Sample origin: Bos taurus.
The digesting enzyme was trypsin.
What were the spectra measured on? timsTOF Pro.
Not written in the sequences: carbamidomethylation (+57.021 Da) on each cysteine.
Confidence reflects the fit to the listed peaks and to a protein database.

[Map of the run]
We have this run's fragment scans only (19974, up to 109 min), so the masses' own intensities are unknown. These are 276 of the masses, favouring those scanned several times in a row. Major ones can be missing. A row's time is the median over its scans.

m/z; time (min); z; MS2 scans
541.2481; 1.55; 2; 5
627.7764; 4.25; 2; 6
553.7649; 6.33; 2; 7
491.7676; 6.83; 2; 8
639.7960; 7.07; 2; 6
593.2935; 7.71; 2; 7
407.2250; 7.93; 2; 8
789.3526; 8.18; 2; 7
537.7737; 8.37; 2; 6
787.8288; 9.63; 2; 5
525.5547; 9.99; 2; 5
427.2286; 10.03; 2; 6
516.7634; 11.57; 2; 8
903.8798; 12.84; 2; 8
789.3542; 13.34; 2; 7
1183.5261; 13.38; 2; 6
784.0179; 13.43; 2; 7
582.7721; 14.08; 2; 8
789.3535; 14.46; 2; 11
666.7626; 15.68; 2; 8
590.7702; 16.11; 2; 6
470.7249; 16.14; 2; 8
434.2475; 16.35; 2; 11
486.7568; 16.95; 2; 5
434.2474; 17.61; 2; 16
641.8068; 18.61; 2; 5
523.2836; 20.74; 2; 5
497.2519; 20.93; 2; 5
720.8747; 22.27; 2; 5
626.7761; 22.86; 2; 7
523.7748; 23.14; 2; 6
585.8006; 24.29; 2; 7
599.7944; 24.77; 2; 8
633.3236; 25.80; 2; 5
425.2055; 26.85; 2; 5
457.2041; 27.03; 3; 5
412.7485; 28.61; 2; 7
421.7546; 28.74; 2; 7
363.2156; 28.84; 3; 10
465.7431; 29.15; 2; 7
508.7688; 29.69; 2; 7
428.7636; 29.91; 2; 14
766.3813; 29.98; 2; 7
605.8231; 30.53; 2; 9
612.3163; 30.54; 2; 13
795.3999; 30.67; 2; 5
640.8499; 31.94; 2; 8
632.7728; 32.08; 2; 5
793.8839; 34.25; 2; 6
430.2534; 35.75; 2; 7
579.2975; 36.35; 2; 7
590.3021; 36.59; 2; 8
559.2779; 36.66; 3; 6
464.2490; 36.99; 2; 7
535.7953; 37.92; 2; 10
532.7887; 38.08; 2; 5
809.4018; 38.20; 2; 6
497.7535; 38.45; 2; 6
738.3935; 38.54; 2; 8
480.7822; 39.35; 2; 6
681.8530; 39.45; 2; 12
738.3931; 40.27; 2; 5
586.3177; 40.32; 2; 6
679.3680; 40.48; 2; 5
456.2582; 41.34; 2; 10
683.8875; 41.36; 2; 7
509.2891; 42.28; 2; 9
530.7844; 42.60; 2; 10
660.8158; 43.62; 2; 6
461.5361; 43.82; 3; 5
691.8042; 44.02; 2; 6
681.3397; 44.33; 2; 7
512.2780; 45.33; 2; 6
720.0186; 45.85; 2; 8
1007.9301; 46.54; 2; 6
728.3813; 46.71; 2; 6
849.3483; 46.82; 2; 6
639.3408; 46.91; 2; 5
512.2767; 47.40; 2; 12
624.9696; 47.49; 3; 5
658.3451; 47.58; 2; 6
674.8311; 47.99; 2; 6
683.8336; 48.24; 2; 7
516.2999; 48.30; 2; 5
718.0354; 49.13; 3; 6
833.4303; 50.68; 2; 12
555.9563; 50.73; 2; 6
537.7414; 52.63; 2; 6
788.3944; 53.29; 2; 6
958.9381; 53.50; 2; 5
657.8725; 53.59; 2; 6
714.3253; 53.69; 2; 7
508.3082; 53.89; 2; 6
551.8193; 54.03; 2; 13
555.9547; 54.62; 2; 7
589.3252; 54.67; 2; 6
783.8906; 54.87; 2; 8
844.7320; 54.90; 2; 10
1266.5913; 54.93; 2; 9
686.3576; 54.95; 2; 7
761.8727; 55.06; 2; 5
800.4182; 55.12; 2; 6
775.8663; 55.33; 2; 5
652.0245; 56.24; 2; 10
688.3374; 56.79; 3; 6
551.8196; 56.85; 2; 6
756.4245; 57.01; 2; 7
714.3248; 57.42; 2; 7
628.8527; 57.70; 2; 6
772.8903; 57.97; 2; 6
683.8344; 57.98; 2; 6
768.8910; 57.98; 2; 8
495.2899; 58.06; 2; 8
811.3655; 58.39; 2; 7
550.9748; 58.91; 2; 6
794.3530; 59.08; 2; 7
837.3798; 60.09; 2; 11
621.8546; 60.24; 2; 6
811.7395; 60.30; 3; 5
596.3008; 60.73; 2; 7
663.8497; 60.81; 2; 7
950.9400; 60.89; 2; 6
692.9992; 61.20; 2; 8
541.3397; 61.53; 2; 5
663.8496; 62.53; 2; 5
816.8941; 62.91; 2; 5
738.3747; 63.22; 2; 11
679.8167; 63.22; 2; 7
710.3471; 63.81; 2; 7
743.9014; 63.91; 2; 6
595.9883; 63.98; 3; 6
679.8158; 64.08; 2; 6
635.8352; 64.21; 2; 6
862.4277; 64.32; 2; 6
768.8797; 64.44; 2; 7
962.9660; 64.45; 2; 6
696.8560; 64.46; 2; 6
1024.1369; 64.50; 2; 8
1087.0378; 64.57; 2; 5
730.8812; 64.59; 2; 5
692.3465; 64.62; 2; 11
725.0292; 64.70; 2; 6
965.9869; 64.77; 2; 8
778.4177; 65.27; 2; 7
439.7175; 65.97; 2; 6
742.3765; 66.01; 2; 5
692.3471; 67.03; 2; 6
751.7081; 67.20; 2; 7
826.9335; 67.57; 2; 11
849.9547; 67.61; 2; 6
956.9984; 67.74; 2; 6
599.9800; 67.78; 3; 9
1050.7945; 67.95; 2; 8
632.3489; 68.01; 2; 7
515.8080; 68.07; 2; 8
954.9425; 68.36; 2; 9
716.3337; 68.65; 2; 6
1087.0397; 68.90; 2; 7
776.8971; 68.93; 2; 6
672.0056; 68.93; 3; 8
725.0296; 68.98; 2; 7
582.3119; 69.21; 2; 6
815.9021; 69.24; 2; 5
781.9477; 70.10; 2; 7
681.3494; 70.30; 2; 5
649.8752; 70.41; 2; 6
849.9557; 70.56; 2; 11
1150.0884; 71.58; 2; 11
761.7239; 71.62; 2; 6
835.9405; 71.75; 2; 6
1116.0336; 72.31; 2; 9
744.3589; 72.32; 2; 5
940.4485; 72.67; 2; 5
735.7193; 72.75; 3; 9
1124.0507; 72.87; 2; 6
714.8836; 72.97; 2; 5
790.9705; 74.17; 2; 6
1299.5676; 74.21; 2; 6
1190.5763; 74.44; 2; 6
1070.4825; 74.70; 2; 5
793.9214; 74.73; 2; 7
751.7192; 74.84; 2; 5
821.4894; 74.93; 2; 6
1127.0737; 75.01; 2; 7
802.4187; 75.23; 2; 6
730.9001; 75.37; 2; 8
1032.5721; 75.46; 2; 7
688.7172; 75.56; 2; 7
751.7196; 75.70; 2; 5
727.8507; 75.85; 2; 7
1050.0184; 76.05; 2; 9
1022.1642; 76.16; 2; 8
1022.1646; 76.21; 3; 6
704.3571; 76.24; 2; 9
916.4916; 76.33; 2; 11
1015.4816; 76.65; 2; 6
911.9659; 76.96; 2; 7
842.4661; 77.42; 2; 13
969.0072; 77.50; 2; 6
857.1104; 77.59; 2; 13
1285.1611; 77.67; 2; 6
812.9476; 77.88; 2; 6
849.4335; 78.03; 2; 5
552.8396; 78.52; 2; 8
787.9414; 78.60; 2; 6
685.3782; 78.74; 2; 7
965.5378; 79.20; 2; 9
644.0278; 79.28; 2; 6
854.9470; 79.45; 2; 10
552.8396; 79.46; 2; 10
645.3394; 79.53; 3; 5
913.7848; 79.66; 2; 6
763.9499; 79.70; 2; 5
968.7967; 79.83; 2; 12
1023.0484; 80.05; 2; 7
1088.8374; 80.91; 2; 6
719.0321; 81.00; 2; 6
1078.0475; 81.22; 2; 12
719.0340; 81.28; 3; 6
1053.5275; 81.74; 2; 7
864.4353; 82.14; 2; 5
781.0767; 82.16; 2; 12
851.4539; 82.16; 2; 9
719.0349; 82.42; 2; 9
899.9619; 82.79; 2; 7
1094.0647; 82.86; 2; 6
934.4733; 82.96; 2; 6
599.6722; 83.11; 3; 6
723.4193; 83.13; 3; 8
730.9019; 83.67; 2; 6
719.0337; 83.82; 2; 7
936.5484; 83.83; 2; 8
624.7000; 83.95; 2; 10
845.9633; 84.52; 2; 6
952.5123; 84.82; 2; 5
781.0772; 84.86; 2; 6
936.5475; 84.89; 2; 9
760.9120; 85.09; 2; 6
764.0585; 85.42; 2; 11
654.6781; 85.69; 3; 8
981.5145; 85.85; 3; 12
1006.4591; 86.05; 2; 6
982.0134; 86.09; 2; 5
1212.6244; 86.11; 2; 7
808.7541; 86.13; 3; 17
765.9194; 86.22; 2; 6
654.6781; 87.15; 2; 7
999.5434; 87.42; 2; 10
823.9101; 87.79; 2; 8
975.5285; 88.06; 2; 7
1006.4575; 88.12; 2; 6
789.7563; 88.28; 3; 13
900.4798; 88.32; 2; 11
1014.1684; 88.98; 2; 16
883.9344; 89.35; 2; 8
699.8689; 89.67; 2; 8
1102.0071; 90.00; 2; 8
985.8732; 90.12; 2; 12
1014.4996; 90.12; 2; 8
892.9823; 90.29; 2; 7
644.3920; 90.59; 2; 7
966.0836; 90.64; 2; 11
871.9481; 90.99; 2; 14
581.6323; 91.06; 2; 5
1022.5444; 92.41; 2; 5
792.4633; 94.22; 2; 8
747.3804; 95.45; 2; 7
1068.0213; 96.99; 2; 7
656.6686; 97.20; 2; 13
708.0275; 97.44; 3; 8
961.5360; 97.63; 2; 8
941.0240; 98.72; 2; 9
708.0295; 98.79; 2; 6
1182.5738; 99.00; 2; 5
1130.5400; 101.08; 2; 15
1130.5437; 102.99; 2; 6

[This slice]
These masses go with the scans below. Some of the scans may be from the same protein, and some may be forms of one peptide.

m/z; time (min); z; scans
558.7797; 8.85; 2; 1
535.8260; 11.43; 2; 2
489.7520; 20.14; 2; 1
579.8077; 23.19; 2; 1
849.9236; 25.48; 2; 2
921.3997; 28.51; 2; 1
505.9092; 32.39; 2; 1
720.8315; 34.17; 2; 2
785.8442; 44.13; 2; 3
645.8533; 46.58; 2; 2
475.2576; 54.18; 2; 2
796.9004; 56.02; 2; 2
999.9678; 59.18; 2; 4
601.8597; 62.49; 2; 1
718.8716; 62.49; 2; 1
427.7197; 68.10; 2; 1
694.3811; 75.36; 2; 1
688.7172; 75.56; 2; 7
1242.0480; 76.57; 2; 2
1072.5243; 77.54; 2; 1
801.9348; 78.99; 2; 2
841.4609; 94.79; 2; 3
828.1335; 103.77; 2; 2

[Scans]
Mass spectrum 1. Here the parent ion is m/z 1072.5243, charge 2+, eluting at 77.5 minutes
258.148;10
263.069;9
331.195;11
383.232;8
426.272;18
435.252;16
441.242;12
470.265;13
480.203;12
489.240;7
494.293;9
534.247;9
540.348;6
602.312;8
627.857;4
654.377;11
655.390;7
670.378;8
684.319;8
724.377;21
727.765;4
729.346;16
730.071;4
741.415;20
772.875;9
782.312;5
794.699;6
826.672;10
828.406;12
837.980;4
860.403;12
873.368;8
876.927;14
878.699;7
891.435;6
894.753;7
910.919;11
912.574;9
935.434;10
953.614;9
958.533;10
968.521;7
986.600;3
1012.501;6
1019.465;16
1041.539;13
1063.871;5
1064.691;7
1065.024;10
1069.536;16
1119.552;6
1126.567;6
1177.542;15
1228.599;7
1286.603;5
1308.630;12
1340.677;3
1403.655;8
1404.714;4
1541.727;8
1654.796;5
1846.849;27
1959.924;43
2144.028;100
Interpreted peaks: 494.29 = y4, 891.44 = y7 +SM[Oxidation]Y, 1177.54 = y10 +SAQ, 1403.66 = y12 +PE, 1846.85 = y16, 1959.92 = y17 +L, 426.27 = b4, 654.38 = b6 +LD, 741.42 = b7 +S, 1340.68 = b13, 1654.80 = y15-CH4SO, 724.38 = b7-NH3, 470.27 = internal LQLD
Peptide candidates:
1. AILQLDSPESAQSM[Oxidation]YSFLK	secure, 99%

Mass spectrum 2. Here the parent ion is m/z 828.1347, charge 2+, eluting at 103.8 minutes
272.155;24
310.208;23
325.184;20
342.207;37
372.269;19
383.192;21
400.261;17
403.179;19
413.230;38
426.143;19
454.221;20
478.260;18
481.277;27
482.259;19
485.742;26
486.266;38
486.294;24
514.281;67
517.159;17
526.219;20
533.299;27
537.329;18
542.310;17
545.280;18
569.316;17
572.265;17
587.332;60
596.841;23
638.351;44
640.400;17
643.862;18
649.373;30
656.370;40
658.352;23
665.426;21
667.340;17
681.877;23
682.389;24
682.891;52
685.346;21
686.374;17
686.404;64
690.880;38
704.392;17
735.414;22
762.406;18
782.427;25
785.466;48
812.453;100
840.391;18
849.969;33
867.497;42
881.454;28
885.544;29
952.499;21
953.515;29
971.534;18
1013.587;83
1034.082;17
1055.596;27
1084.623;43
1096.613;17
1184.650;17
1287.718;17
Interpreted peaks: none
Peptide candidates: unidentified

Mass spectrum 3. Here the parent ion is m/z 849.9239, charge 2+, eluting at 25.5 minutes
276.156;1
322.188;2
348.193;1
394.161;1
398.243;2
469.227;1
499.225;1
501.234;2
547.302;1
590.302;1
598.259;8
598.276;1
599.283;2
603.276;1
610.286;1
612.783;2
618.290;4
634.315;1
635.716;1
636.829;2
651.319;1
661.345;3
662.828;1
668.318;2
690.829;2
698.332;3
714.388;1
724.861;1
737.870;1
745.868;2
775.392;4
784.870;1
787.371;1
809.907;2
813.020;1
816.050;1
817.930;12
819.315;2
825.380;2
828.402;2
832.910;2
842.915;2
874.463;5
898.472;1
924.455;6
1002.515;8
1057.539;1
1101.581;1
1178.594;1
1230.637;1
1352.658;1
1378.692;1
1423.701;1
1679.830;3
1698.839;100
Interpreted peaks: 276.16 = y2 +EK, 547.30 = y5 +TVA, 661.35 = y7 +GG, 775.39 = y8 +N, 874.46 = y9 +V, 1002.52 = y10 +Q, 1101.58 = y11 +V, 1230.64 = y12 +E, 745.87 = y14^2+ +LM[Oxidation], 322.19 = b3 +AHL, 469.23 = b4 +M[Oxidation], 598.26 = b5 +E, 825.38 = b7 +VQ, 924.46 = b8 +V, 1352.66 = b13, 1423.70 = b14 +A, 618.29 = b12-H2O^2+, 668.32 = b13-NH3^2+, 817.93 = precursor-CH4SO^2+, 1698.84 = precursor
Peptide candidates:
1. AHLM[Oxidation]EVQVNGGTVAEK	secure, 99%

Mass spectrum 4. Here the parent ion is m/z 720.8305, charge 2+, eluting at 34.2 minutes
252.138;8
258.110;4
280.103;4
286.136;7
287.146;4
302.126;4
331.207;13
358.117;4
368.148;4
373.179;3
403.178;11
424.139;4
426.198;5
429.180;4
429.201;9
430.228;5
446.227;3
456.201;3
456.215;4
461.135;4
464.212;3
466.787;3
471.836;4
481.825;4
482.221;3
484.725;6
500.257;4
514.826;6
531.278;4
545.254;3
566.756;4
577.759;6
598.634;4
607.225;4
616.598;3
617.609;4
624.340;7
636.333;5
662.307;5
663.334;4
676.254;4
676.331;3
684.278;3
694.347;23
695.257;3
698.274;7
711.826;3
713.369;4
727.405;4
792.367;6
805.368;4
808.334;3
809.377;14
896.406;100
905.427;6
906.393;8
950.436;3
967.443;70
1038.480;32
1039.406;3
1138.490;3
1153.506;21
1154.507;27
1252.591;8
Interpreted peaks: 331.21 = y3 +GVR, 694.35 = y6 +YAE, 809.38 = y7 +D, 896.41 = y8 +S, 967.44 = y9 +A, 1038.48 = y10 +A, 1153.51 = y11 +D, 403.18 = b4, 545.25 = b6 +AA, 676.33 = y6-H2O, 711.83 = precursor-H2O^2+, 1154.51 = y11 isotope
Peptide candidates:
1. TSVDAASDYAEGVR	secure, 99%

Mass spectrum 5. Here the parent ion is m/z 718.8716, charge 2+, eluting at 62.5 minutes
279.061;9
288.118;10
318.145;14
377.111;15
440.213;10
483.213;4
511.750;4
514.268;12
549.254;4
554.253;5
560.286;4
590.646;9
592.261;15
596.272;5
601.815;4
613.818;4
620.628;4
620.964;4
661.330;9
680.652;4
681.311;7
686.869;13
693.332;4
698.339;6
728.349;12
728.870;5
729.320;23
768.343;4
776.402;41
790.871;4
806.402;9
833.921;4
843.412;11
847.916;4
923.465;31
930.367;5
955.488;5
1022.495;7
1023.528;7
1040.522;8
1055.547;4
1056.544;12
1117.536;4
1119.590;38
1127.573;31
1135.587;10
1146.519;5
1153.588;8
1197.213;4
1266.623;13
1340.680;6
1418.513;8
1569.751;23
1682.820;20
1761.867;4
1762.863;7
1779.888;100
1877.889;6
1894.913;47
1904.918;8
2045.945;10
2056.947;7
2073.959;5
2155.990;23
Interpreted peaks: 776.40 = y7, 923.47 = y8 +F, 1119.59 = y10 +PV, 1266.62 = y11 +M[Oxidation], 318.15 = b3 +LGM[Oxidation], 514.27 = b5 +PV, 661.33 = b6 +F, 686.87 = precursor-CH4SO^2+
Peptide candidates:
1. LGM[Oxidation]PVFPSAAQFR	probable, 90%

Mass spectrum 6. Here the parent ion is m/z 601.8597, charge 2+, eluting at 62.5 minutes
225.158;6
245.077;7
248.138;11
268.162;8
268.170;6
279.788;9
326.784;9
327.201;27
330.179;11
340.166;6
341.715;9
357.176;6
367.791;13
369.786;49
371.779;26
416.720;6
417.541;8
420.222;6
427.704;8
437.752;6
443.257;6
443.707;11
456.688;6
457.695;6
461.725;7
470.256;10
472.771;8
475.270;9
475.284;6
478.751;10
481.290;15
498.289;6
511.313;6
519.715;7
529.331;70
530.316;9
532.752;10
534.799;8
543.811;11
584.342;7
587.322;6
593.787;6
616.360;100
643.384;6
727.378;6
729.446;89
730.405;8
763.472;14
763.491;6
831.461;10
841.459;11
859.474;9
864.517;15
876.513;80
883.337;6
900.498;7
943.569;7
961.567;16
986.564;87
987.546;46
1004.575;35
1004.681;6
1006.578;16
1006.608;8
Interpreted peaks: 529.33 = y5, 616.36 = y6 +S, 729.45 = y7 +L, 876.51 = y8 +F, 1004.58 = y9 +Q, 327.20 = b3 +VVQ, 986.56 = y9-H2O, 987.55 = y9-NH3, 543.81 = y10-NH3^2+, 357.18 = internal SPTA
Peptide candidates:
1. VVQFLSPTALK	secure, 99%

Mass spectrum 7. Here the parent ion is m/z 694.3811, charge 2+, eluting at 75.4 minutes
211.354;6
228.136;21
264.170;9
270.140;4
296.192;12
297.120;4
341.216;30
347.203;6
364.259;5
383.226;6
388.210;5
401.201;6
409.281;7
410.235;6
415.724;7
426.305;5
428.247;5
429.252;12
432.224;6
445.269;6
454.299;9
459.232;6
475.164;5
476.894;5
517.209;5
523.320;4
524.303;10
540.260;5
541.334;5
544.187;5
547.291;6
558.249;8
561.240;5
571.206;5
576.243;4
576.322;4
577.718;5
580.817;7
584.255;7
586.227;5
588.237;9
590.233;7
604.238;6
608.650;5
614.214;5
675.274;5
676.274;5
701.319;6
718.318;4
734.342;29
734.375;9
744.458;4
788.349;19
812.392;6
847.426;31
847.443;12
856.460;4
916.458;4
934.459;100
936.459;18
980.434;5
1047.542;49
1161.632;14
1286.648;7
Interpreted peaks: 445.27 = y4, 734.34 = y6 +CE, 847.43 = y7 +L, 934.46 = y8 +S, 1047.54 = y9 +L, 580.82 = y10^2+ +L, 228.14 = b2 +LN, 341.22 = b3 +L, 454.30 = b4 +L, 541.33 = b5 +S, 428.25 = y4-NH3, 916.46 = y8-H2O, 523.32 = b5-H2O, 524.30 = b5-NH3, 426.31 = a4
Peptide candidates:
1. LNLLSLCENALK	secure, 99%

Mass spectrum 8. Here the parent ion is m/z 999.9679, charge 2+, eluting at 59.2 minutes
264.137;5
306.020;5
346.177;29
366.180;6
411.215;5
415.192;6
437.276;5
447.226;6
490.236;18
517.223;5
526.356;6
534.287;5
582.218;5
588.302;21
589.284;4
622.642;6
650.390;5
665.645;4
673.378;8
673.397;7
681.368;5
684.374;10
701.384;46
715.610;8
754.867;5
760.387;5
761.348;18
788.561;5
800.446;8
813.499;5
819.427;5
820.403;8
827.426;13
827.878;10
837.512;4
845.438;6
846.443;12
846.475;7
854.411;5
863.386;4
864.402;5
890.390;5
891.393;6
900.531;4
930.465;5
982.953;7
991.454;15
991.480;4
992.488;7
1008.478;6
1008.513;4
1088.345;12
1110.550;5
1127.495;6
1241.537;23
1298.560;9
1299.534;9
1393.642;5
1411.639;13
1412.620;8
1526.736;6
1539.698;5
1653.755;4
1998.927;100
Interpreted peaks: 761.35 = y7, 890.39 = y8 +E, 1241.54 = y11 +SYT, 1298.56 = y12 +G, 1411.64 = y13 +L, 1653.76 = y15 +EL, 346.18 = b3 +VM[Oxidation]V, 588.30 = b5 +EL, 701.38 = b6 +L, 845.44 = b8 +GS, 1008.51 = b9 +Y, 1393.64 = y13-H2O, 827.43 = b8-H2O, 1998.93 = precursor
Peptide candidates:
1. VM[Oxidation]VELLGSYTEDNASQAR	probable, 90%

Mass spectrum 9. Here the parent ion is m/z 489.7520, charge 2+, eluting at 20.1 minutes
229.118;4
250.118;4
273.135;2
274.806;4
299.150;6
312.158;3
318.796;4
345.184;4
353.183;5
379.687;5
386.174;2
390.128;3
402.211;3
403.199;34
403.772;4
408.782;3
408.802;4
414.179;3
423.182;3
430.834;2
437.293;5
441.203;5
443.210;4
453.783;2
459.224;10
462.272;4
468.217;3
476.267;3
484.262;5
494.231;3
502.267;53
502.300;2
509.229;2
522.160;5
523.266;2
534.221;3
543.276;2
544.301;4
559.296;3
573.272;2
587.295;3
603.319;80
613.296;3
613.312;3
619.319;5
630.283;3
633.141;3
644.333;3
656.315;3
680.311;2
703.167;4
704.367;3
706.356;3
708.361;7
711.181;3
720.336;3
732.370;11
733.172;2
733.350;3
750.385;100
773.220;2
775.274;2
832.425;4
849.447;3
Interpreted peaks: 403.20 = y3 +NNR, 502.27 = y4 +V, 603.32 = y5 +T, 750.39 = y6 +F, 849.45 = y7 +V, 229.12 = b2 +EV, 386.17 = y3-NH3, 484.26 = y4-H2O, 732.37 = y6-H2O, 733.35 = y6-NH3, 832.43 = y7-NH3, 459.22 = b4-H2O
Peptide candidates:
1. EVFTVNNR	secure, 99%

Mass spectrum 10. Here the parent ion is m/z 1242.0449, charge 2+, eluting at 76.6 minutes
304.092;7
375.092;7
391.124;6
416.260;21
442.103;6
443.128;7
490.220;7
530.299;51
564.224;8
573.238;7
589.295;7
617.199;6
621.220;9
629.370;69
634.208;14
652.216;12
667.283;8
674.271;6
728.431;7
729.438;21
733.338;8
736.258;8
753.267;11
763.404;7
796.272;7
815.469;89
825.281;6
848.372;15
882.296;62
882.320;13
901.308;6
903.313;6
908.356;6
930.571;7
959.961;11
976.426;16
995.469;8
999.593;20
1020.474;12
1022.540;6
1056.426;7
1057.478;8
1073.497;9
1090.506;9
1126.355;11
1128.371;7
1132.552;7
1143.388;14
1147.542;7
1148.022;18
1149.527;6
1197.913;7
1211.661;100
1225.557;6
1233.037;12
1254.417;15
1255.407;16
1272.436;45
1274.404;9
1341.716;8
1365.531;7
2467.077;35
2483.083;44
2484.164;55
Interpreted peaks: 416.26 = y3 +QLR, 530.30 = y4 +N, 629.37 = y5 +V, 728.43 = y6 +V, 815.47 = y7 +S, 999.59 = y9 +AL, 1211.66 = y11 +PD, 959.96 = y17^2+, 1090.51 = y20^2+ +SSS, 1147.54 = y21^2+ +N, 304.09 = b2 +[Acetyl]-M[Oxidation]N, 391.12 = b3 +S, 652.22 = b6 +SSS, 753.27 = b7 +T, 1143.39 = b10 +M[Oxidation]NE, 1272.44 = b11 +E, 634.21 = b6-H2O, 736.26 = b7-NH3, 882.30 = b8-H2O, 1126.36 = b10-NH3, 1254.42 = b11-H2O, 1255.41 = b11-NH3, 1233.04 = precursor-H2O^2+, 2483.08 = precursor
Peptide candidates:
1. [Acetyl]-M[Oxidation]NSSSSTM[Oxidation]NEEPDALSVVNQLR	secure, 99%

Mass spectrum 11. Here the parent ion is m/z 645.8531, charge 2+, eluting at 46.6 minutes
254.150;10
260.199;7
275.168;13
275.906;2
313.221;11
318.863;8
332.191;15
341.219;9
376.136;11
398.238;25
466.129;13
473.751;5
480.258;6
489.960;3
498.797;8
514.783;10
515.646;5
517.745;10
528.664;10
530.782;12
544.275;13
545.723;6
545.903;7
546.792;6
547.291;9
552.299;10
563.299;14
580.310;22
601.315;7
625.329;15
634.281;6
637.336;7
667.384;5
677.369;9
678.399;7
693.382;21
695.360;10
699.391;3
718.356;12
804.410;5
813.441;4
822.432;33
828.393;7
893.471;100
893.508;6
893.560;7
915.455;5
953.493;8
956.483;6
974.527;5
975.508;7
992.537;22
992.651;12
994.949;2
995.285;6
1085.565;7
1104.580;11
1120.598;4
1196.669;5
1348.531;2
Interpreted peaks: 275.17 = y2 +QK, 332.19 = y3 +G, 580.31 = y5 +TF, 693.38 = y6 +I, 822.43 = y7 +E, 893.47 = y8 +A, 992.54 = y9 +V, 1120.60 = y10 +Q, 398.24 = b4, 804.41 = y7-H2O, 974.53 = y9-H2O, 975.51 = y9-NH3, 637.34 = precursor-NH3^2+
Peptide candidates:
1. VAQVAEITFGQK	secure, 99%

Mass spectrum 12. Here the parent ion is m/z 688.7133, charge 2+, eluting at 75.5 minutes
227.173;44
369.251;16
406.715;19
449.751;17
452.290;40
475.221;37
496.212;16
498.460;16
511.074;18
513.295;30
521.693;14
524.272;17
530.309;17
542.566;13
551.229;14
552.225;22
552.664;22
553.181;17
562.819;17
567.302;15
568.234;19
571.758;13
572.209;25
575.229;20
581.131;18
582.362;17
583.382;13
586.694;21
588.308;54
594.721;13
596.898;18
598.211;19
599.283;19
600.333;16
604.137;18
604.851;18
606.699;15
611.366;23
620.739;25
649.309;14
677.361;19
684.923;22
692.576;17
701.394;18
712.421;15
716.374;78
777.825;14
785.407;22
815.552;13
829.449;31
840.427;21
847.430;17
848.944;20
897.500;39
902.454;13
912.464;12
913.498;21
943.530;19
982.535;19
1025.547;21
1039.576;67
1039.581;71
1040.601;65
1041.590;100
Interpreted peaks: none
Peptide candidates: no confident match
Part of the spectrum fits: IIAATIENAQPILQIDNAR, charge 3, m/z 688.71; its peaks: 227.17 = b2, 369.25 = b4, 583.38 = b6, 588.31 = y5, 712.42 = b7, 829.45 = y7, 897.50 = b9

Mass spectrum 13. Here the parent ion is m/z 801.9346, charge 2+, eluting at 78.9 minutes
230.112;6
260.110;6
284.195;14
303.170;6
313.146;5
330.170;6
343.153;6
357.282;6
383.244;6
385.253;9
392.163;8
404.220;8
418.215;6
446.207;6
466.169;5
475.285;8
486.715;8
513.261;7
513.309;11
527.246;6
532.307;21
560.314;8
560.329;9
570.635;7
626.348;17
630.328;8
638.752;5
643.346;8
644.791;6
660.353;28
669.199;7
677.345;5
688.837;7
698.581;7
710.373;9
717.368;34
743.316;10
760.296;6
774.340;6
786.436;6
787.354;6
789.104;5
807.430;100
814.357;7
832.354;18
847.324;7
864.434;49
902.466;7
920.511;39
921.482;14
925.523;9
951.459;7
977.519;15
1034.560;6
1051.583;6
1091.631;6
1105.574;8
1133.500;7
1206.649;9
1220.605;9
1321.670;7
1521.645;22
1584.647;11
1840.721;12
Interpreted peaks: 385.25 = y3 +PIR, 513.31 = y4 +Q, 717.37 = y6 +GM[Oxidation], 864.43 = y7 +F, 977.52 = y8 +L, 1105.57 = y9 +Q, 1220.61 = y10 +D, 284.20 = b3 +LAV, 626.35 = b6 +VDQ
Peptide candidates:
1. LAVVDQLFGM[Oxidation]QPIR	secure, 99%

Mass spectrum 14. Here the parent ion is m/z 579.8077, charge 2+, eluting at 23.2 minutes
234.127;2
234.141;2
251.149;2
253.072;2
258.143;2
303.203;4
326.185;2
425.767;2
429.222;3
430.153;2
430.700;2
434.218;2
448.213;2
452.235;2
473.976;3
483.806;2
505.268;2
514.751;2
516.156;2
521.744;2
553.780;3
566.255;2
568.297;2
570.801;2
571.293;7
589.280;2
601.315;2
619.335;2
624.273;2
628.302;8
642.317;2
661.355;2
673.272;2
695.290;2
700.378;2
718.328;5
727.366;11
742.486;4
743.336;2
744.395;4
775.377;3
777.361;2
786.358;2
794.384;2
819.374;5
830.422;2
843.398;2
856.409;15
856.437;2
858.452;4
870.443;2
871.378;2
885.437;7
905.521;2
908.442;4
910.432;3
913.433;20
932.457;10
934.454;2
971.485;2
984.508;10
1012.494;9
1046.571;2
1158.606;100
Interpreted peaks: 303.20 = y3 +GVK, 775.38 = y7, 628.30 = b5, 727.37 = b6 +V, 856.41 = b7 +E, 913.43 = b8 +G, 1012.49 = b9 +V, 448.21 = b8-H2O^2+, 885.44 = a8, 984.51 = a9, 570.80 = precursor-H2O^2+, 571.29 = precursor-NH3^2+, 1158.61 = precursor
Peptide candidates:
1. NLRDEVEGVK	secure, 99%

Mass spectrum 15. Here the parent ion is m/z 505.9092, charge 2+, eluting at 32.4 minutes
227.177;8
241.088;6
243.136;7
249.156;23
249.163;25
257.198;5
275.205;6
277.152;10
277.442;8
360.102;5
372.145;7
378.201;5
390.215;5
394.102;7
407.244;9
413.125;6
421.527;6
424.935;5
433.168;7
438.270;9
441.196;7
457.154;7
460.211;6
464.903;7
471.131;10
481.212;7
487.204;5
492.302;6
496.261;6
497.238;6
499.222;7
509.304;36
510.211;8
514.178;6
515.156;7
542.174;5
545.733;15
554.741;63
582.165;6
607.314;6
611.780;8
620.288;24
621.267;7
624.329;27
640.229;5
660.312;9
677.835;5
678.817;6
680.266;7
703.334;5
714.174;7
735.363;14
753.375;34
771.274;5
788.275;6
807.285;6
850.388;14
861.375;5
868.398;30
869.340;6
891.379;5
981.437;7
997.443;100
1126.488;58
Interpreted peaks: none
Peptide candidates: unidentified

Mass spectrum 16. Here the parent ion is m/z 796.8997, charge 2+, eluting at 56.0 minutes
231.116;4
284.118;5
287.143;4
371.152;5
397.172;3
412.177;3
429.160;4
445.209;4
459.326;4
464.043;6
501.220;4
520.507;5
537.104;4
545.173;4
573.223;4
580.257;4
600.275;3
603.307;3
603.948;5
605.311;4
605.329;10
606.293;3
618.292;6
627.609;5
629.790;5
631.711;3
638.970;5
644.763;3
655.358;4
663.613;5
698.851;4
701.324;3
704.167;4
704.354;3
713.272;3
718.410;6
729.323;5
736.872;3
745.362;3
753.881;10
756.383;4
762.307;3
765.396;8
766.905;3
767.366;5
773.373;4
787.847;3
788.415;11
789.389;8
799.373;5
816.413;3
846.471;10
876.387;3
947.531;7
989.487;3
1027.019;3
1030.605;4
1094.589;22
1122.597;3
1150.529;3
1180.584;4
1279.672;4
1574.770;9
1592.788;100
Interpreted peaks: 605.33 = y5, 718.41 = y6 +L, 846.47 = y7 +Q, 947.53 = y8 +T, 1094.59 = y9 +F, 1279.67 = y11 +GQ, 371.15 = b4, 603.31 = y10-NH3^2+, 729.32 = b7-H2O, 1592.79 = precursor
Peptide candidates:
1. SPEGQFTQLM[Oxidation]TLPK	secure, 99%

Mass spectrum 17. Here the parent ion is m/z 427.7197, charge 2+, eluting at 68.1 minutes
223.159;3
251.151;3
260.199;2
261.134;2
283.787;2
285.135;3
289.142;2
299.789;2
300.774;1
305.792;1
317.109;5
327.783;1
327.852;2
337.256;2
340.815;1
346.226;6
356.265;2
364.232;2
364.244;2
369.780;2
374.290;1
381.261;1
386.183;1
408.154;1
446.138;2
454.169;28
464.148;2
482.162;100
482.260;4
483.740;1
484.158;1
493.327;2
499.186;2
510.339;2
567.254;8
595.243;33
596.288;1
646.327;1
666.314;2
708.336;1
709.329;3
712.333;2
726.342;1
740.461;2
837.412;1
Interpreted peaks: none
Peptide candidates: unassigned

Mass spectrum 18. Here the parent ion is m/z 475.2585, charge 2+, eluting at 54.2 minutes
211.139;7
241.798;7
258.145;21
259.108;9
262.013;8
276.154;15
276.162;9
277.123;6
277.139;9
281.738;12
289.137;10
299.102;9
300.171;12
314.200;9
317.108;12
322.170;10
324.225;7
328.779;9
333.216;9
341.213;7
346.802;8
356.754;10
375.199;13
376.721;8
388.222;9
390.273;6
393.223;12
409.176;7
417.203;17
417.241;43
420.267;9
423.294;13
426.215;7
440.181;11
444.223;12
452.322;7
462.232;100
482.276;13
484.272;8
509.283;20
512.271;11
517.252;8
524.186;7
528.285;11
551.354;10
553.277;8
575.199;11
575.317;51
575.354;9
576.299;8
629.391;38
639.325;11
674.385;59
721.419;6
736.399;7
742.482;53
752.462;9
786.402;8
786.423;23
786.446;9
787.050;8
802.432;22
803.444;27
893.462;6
Interpreted peaks: 276.15 = y2 +EK, 462.23 = y3 +W, 575.32 = y4 +L, 674.39 = y5 +V, 802.43 = y6 +Q, 375.20 = b3 +FQV, 258.15 = y2-H2O, 444.22 = y3-H2O, 259.11 = b2-NH3
Peptide candidates:
1. FQVLWEK	secure, 99%

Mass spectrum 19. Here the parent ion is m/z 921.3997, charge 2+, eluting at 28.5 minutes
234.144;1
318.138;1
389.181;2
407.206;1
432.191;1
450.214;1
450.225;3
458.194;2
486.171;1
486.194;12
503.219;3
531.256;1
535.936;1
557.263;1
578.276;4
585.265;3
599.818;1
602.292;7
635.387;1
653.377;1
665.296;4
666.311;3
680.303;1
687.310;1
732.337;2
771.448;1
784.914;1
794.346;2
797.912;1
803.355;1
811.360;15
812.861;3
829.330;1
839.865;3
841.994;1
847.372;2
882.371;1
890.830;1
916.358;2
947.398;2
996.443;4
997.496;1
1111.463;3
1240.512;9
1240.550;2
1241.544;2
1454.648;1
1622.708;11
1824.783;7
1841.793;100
Interpreted peaks: 234.14 = y2 +SK, 450.21 = y4 +TD, 578.28 = y6 +GA, 794.35 = y8 +ES, 996.44 = y10 +TT, 1111.46 = y11 +D, 1240.51 = y12 +E, 811.36 = y16^2+, 839.87 = y17^2+ +G, 389.18 = b4, 503.22 = b5 +N, 602.29 = b6 +V, 947.40 = b9 +EDT, 486.19 = b5-NH3, 585.27 = b6-NH3, 829.33 = b8-NH3, 1841.79 = precursor
Peptide candidates:
1. YGPANVEDTTESGATDSK	secure, 99%

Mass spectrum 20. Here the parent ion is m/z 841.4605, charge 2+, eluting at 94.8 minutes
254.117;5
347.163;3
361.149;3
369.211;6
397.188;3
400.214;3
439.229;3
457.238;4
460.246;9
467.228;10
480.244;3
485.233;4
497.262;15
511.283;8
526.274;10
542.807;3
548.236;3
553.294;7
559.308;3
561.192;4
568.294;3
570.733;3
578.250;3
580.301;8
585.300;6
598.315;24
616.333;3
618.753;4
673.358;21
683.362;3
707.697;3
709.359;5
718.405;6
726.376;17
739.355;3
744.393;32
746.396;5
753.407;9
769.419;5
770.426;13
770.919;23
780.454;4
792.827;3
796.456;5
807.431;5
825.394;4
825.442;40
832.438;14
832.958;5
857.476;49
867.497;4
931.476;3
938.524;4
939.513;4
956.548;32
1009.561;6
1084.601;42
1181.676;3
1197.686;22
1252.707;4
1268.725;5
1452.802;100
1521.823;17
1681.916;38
Interpreted peaks: 347.16 = y3 +DGR, 460.25 = y4 +L, 559.31 = y5 +V, 673.36 = y6 +N, 744.39 = y7 +A, 857.48 = y8 +L, 956.55 = y9 +V, 1084.60 = y10 +Q, 542.81 = y10^2+, 1197.69 = y11 +L, 1268.73 = y12 +A, 1452.80 = y14 +PS, 770.43 = y15^2+ +S, 485.23 = b6, 598.32 = b7 +L, 726.38 = b8 +Q, 825.44 = b9 +V, 938.52 = b10 +L, 1009.56 = b11 +A, 939.51 = y9-NH3, 1521.82 = y15-H2O, 467.23 = b6-H2O, 580.30 = b7-H2O, 807.43 = b9-H2O, 457.24 = a6, 1681.92 = precursor, 369.21 = internal PSAL, 400.21 = internal SALQ
Peptide candidates:
1. AASPSALQVLANVLDGR	secure, 99%

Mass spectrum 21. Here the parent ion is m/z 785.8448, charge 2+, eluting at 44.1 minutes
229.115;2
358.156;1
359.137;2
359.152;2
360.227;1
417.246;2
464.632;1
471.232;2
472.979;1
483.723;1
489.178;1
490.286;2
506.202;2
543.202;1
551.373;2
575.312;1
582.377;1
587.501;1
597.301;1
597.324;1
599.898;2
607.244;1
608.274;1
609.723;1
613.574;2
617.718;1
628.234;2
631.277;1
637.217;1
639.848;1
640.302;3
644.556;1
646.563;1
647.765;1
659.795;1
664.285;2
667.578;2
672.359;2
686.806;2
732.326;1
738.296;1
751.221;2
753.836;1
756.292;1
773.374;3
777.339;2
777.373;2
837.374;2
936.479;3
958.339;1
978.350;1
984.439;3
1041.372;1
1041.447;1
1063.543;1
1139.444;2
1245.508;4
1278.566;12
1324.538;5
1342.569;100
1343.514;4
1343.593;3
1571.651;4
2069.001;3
Interpreted peaks: 360.23 = y4, 417.25 = y5 +G, 575.31 = y7 +SA, 837.37 = y9 +M[Oxidation]D, 984.44 = y10 +F, 1245.51 = y12 +NM[Oxidation], 1342.57 = y13 +P, 229.12 = b2 +DI, 773.37 = y9-CH4SO, 483.72 = y10-H2O^2+, 1278.57 = y13-CH4SO, 1324.54 = y13-H2O, 978.35 = b8-H2O, 777.34 = precursor-NH3^2+, 359.14 = internal PNM[Oxidation], 506.20 = internal PNM[Oxidation]F
Peptide candidates:
1. DIPNM[Oxidation]FM[Oxidation]DSAGGVGK	secure, 99%

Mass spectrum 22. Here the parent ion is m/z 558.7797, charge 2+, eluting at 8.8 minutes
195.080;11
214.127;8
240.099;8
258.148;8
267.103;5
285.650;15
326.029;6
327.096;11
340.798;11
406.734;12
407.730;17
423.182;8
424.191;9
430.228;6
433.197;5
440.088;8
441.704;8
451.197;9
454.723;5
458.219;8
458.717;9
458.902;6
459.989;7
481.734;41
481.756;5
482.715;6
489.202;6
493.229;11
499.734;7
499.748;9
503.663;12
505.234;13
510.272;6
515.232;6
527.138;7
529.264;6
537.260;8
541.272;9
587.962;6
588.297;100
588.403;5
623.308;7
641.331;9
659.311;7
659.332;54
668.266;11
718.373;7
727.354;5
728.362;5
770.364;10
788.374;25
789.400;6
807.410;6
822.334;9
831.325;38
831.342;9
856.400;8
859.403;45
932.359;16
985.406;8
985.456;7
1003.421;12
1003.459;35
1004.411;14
Interpreted peaks: 588.30 = y5, 659.33 = y6 +A, 788.37 = y7 +E, 859.40 = y8 +A, 1003.46 = y10 +GS, 258.15 = b3 +LGS, 458.22 = b5 +AE, 529.26 = b6 +A, 856.40 = b9 +PET, 285.65 = y5-H2O^2+, 641.33 = y6-H2O, 770.36 = y7-H2O, 985.46 = y10-H2O, 493.23 = y10-H2O^2+, 430.23 = a5
Peptide candidates:
1. LGSAEAPETNK	secure, 99%

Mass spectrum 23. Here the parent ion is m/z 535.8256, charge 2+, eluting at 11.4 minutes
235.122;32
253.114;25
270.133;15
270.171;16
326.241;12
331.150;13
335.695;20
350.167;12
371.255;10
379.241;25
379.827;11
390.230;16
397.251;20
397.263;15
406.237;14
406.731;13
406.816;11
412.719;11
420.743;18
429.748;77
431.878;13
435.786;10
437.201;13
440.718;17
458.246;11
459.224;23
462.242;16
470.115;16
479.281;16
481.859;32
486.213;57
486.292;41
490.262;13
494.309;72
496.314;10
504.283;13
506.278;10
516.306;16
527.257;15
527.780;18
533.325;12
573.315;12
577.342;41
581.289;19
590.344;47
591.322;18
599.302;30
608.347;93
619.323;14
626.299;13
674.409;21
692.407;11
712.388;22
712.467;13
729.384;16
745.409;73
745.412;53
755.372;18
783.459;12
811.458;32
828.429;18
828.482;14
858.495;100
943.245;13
Interpreted peaks: 397.25 = y3 +HLK, 494.31 = y4 +P, 608.35 = y5 +N, 745.41 = y6 +H, 858.50 = y7 +L, 429.75 = y7^2+, 486.29 = y8^2+ +I, 326.24 = b3 +VIL, 577.34 = b5 +HN, 674.41 = b6 +P, 811.46 = b7 +H, 406.24 = b7^2+, 379.24 = y3-H2O, 591.32 = y5-NH3, 783.46 = a7, 462.24 = internal LHNP
Peptide candidates:
1. VILHNPHLK	secure, 99%

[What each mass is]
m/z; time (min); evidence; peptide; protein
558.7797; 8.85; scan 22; LGSAEAPETNK; NOP2
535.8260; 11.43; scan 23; VILHNPHLK; NLRP9
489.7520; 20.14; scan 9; EVFTVNNR; LAMP2
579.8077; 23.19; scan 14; NLRDEVEGVK; VAMP8
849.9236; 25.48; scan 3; AHLM[Oxidation]EVQVNGGTVAEK; RPL3
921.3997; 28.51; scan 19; YGPANVEDTTESGATDSK; EEF1B
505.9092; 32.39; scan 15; unassigned; -
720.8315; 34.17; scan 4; TSVDAASDYAEGVR; DHODH
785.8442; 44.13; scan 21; DIPNM[Oxidation]FM[Oxidation]DSAGGVGK; ERLIN2
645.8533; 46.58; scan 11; VAQVAEITFGQK; ERLIN2
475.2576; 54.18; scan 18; FQVLWEK; NLRP9
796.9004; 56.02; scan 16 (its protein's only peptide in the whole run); SPEGQFTQLM[Oxidation]TLPK; TAMM41 (rests on one peptide)
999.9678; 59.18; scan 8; VM[Oxidation]VELLGSYTEDNASQAR; EIF3M
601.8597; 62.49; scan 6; VVQFLSPTALK; MYBBP1A
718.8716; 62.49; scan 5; LGM[Oxidation]PVFPSAAQFR; IDUA
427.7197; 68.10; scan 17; unassigned; -
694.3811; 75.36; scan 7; LNLLSLCENALK; NLRP9
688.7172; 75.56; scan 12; unassigned; -
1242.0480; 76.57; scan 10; [Acetyl]-M[Oxidation]NSSSSTM[Oxidation]NEEPDALSVVNQLR; ARMC1
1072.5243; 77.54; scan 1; AILQLDSPESAQSM[Oxidation]YSFLK; ZNF638
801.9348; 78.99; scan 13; LAVVDQLFGM[Oxidation]QPIR; ASNS
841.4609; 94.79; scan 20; AASPSALQVLANVLDGR; RARRES1
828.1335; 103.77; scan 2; unassigned; -

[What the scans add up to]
- Scans 7, 18 and 23: 3 peptides of NACHT, LRR and PYD domains-containing protein 9 (NLRP9, Q288C4). These scans cover residues 107-113, 685-693 and 749-760 of its 996 residues.
- Scans 11 and 21: 2 peptides of Erlin-2 (ERLIN2, Q1RMU4). These scans cover residues 221-232 and 300-314 of its 338 residues.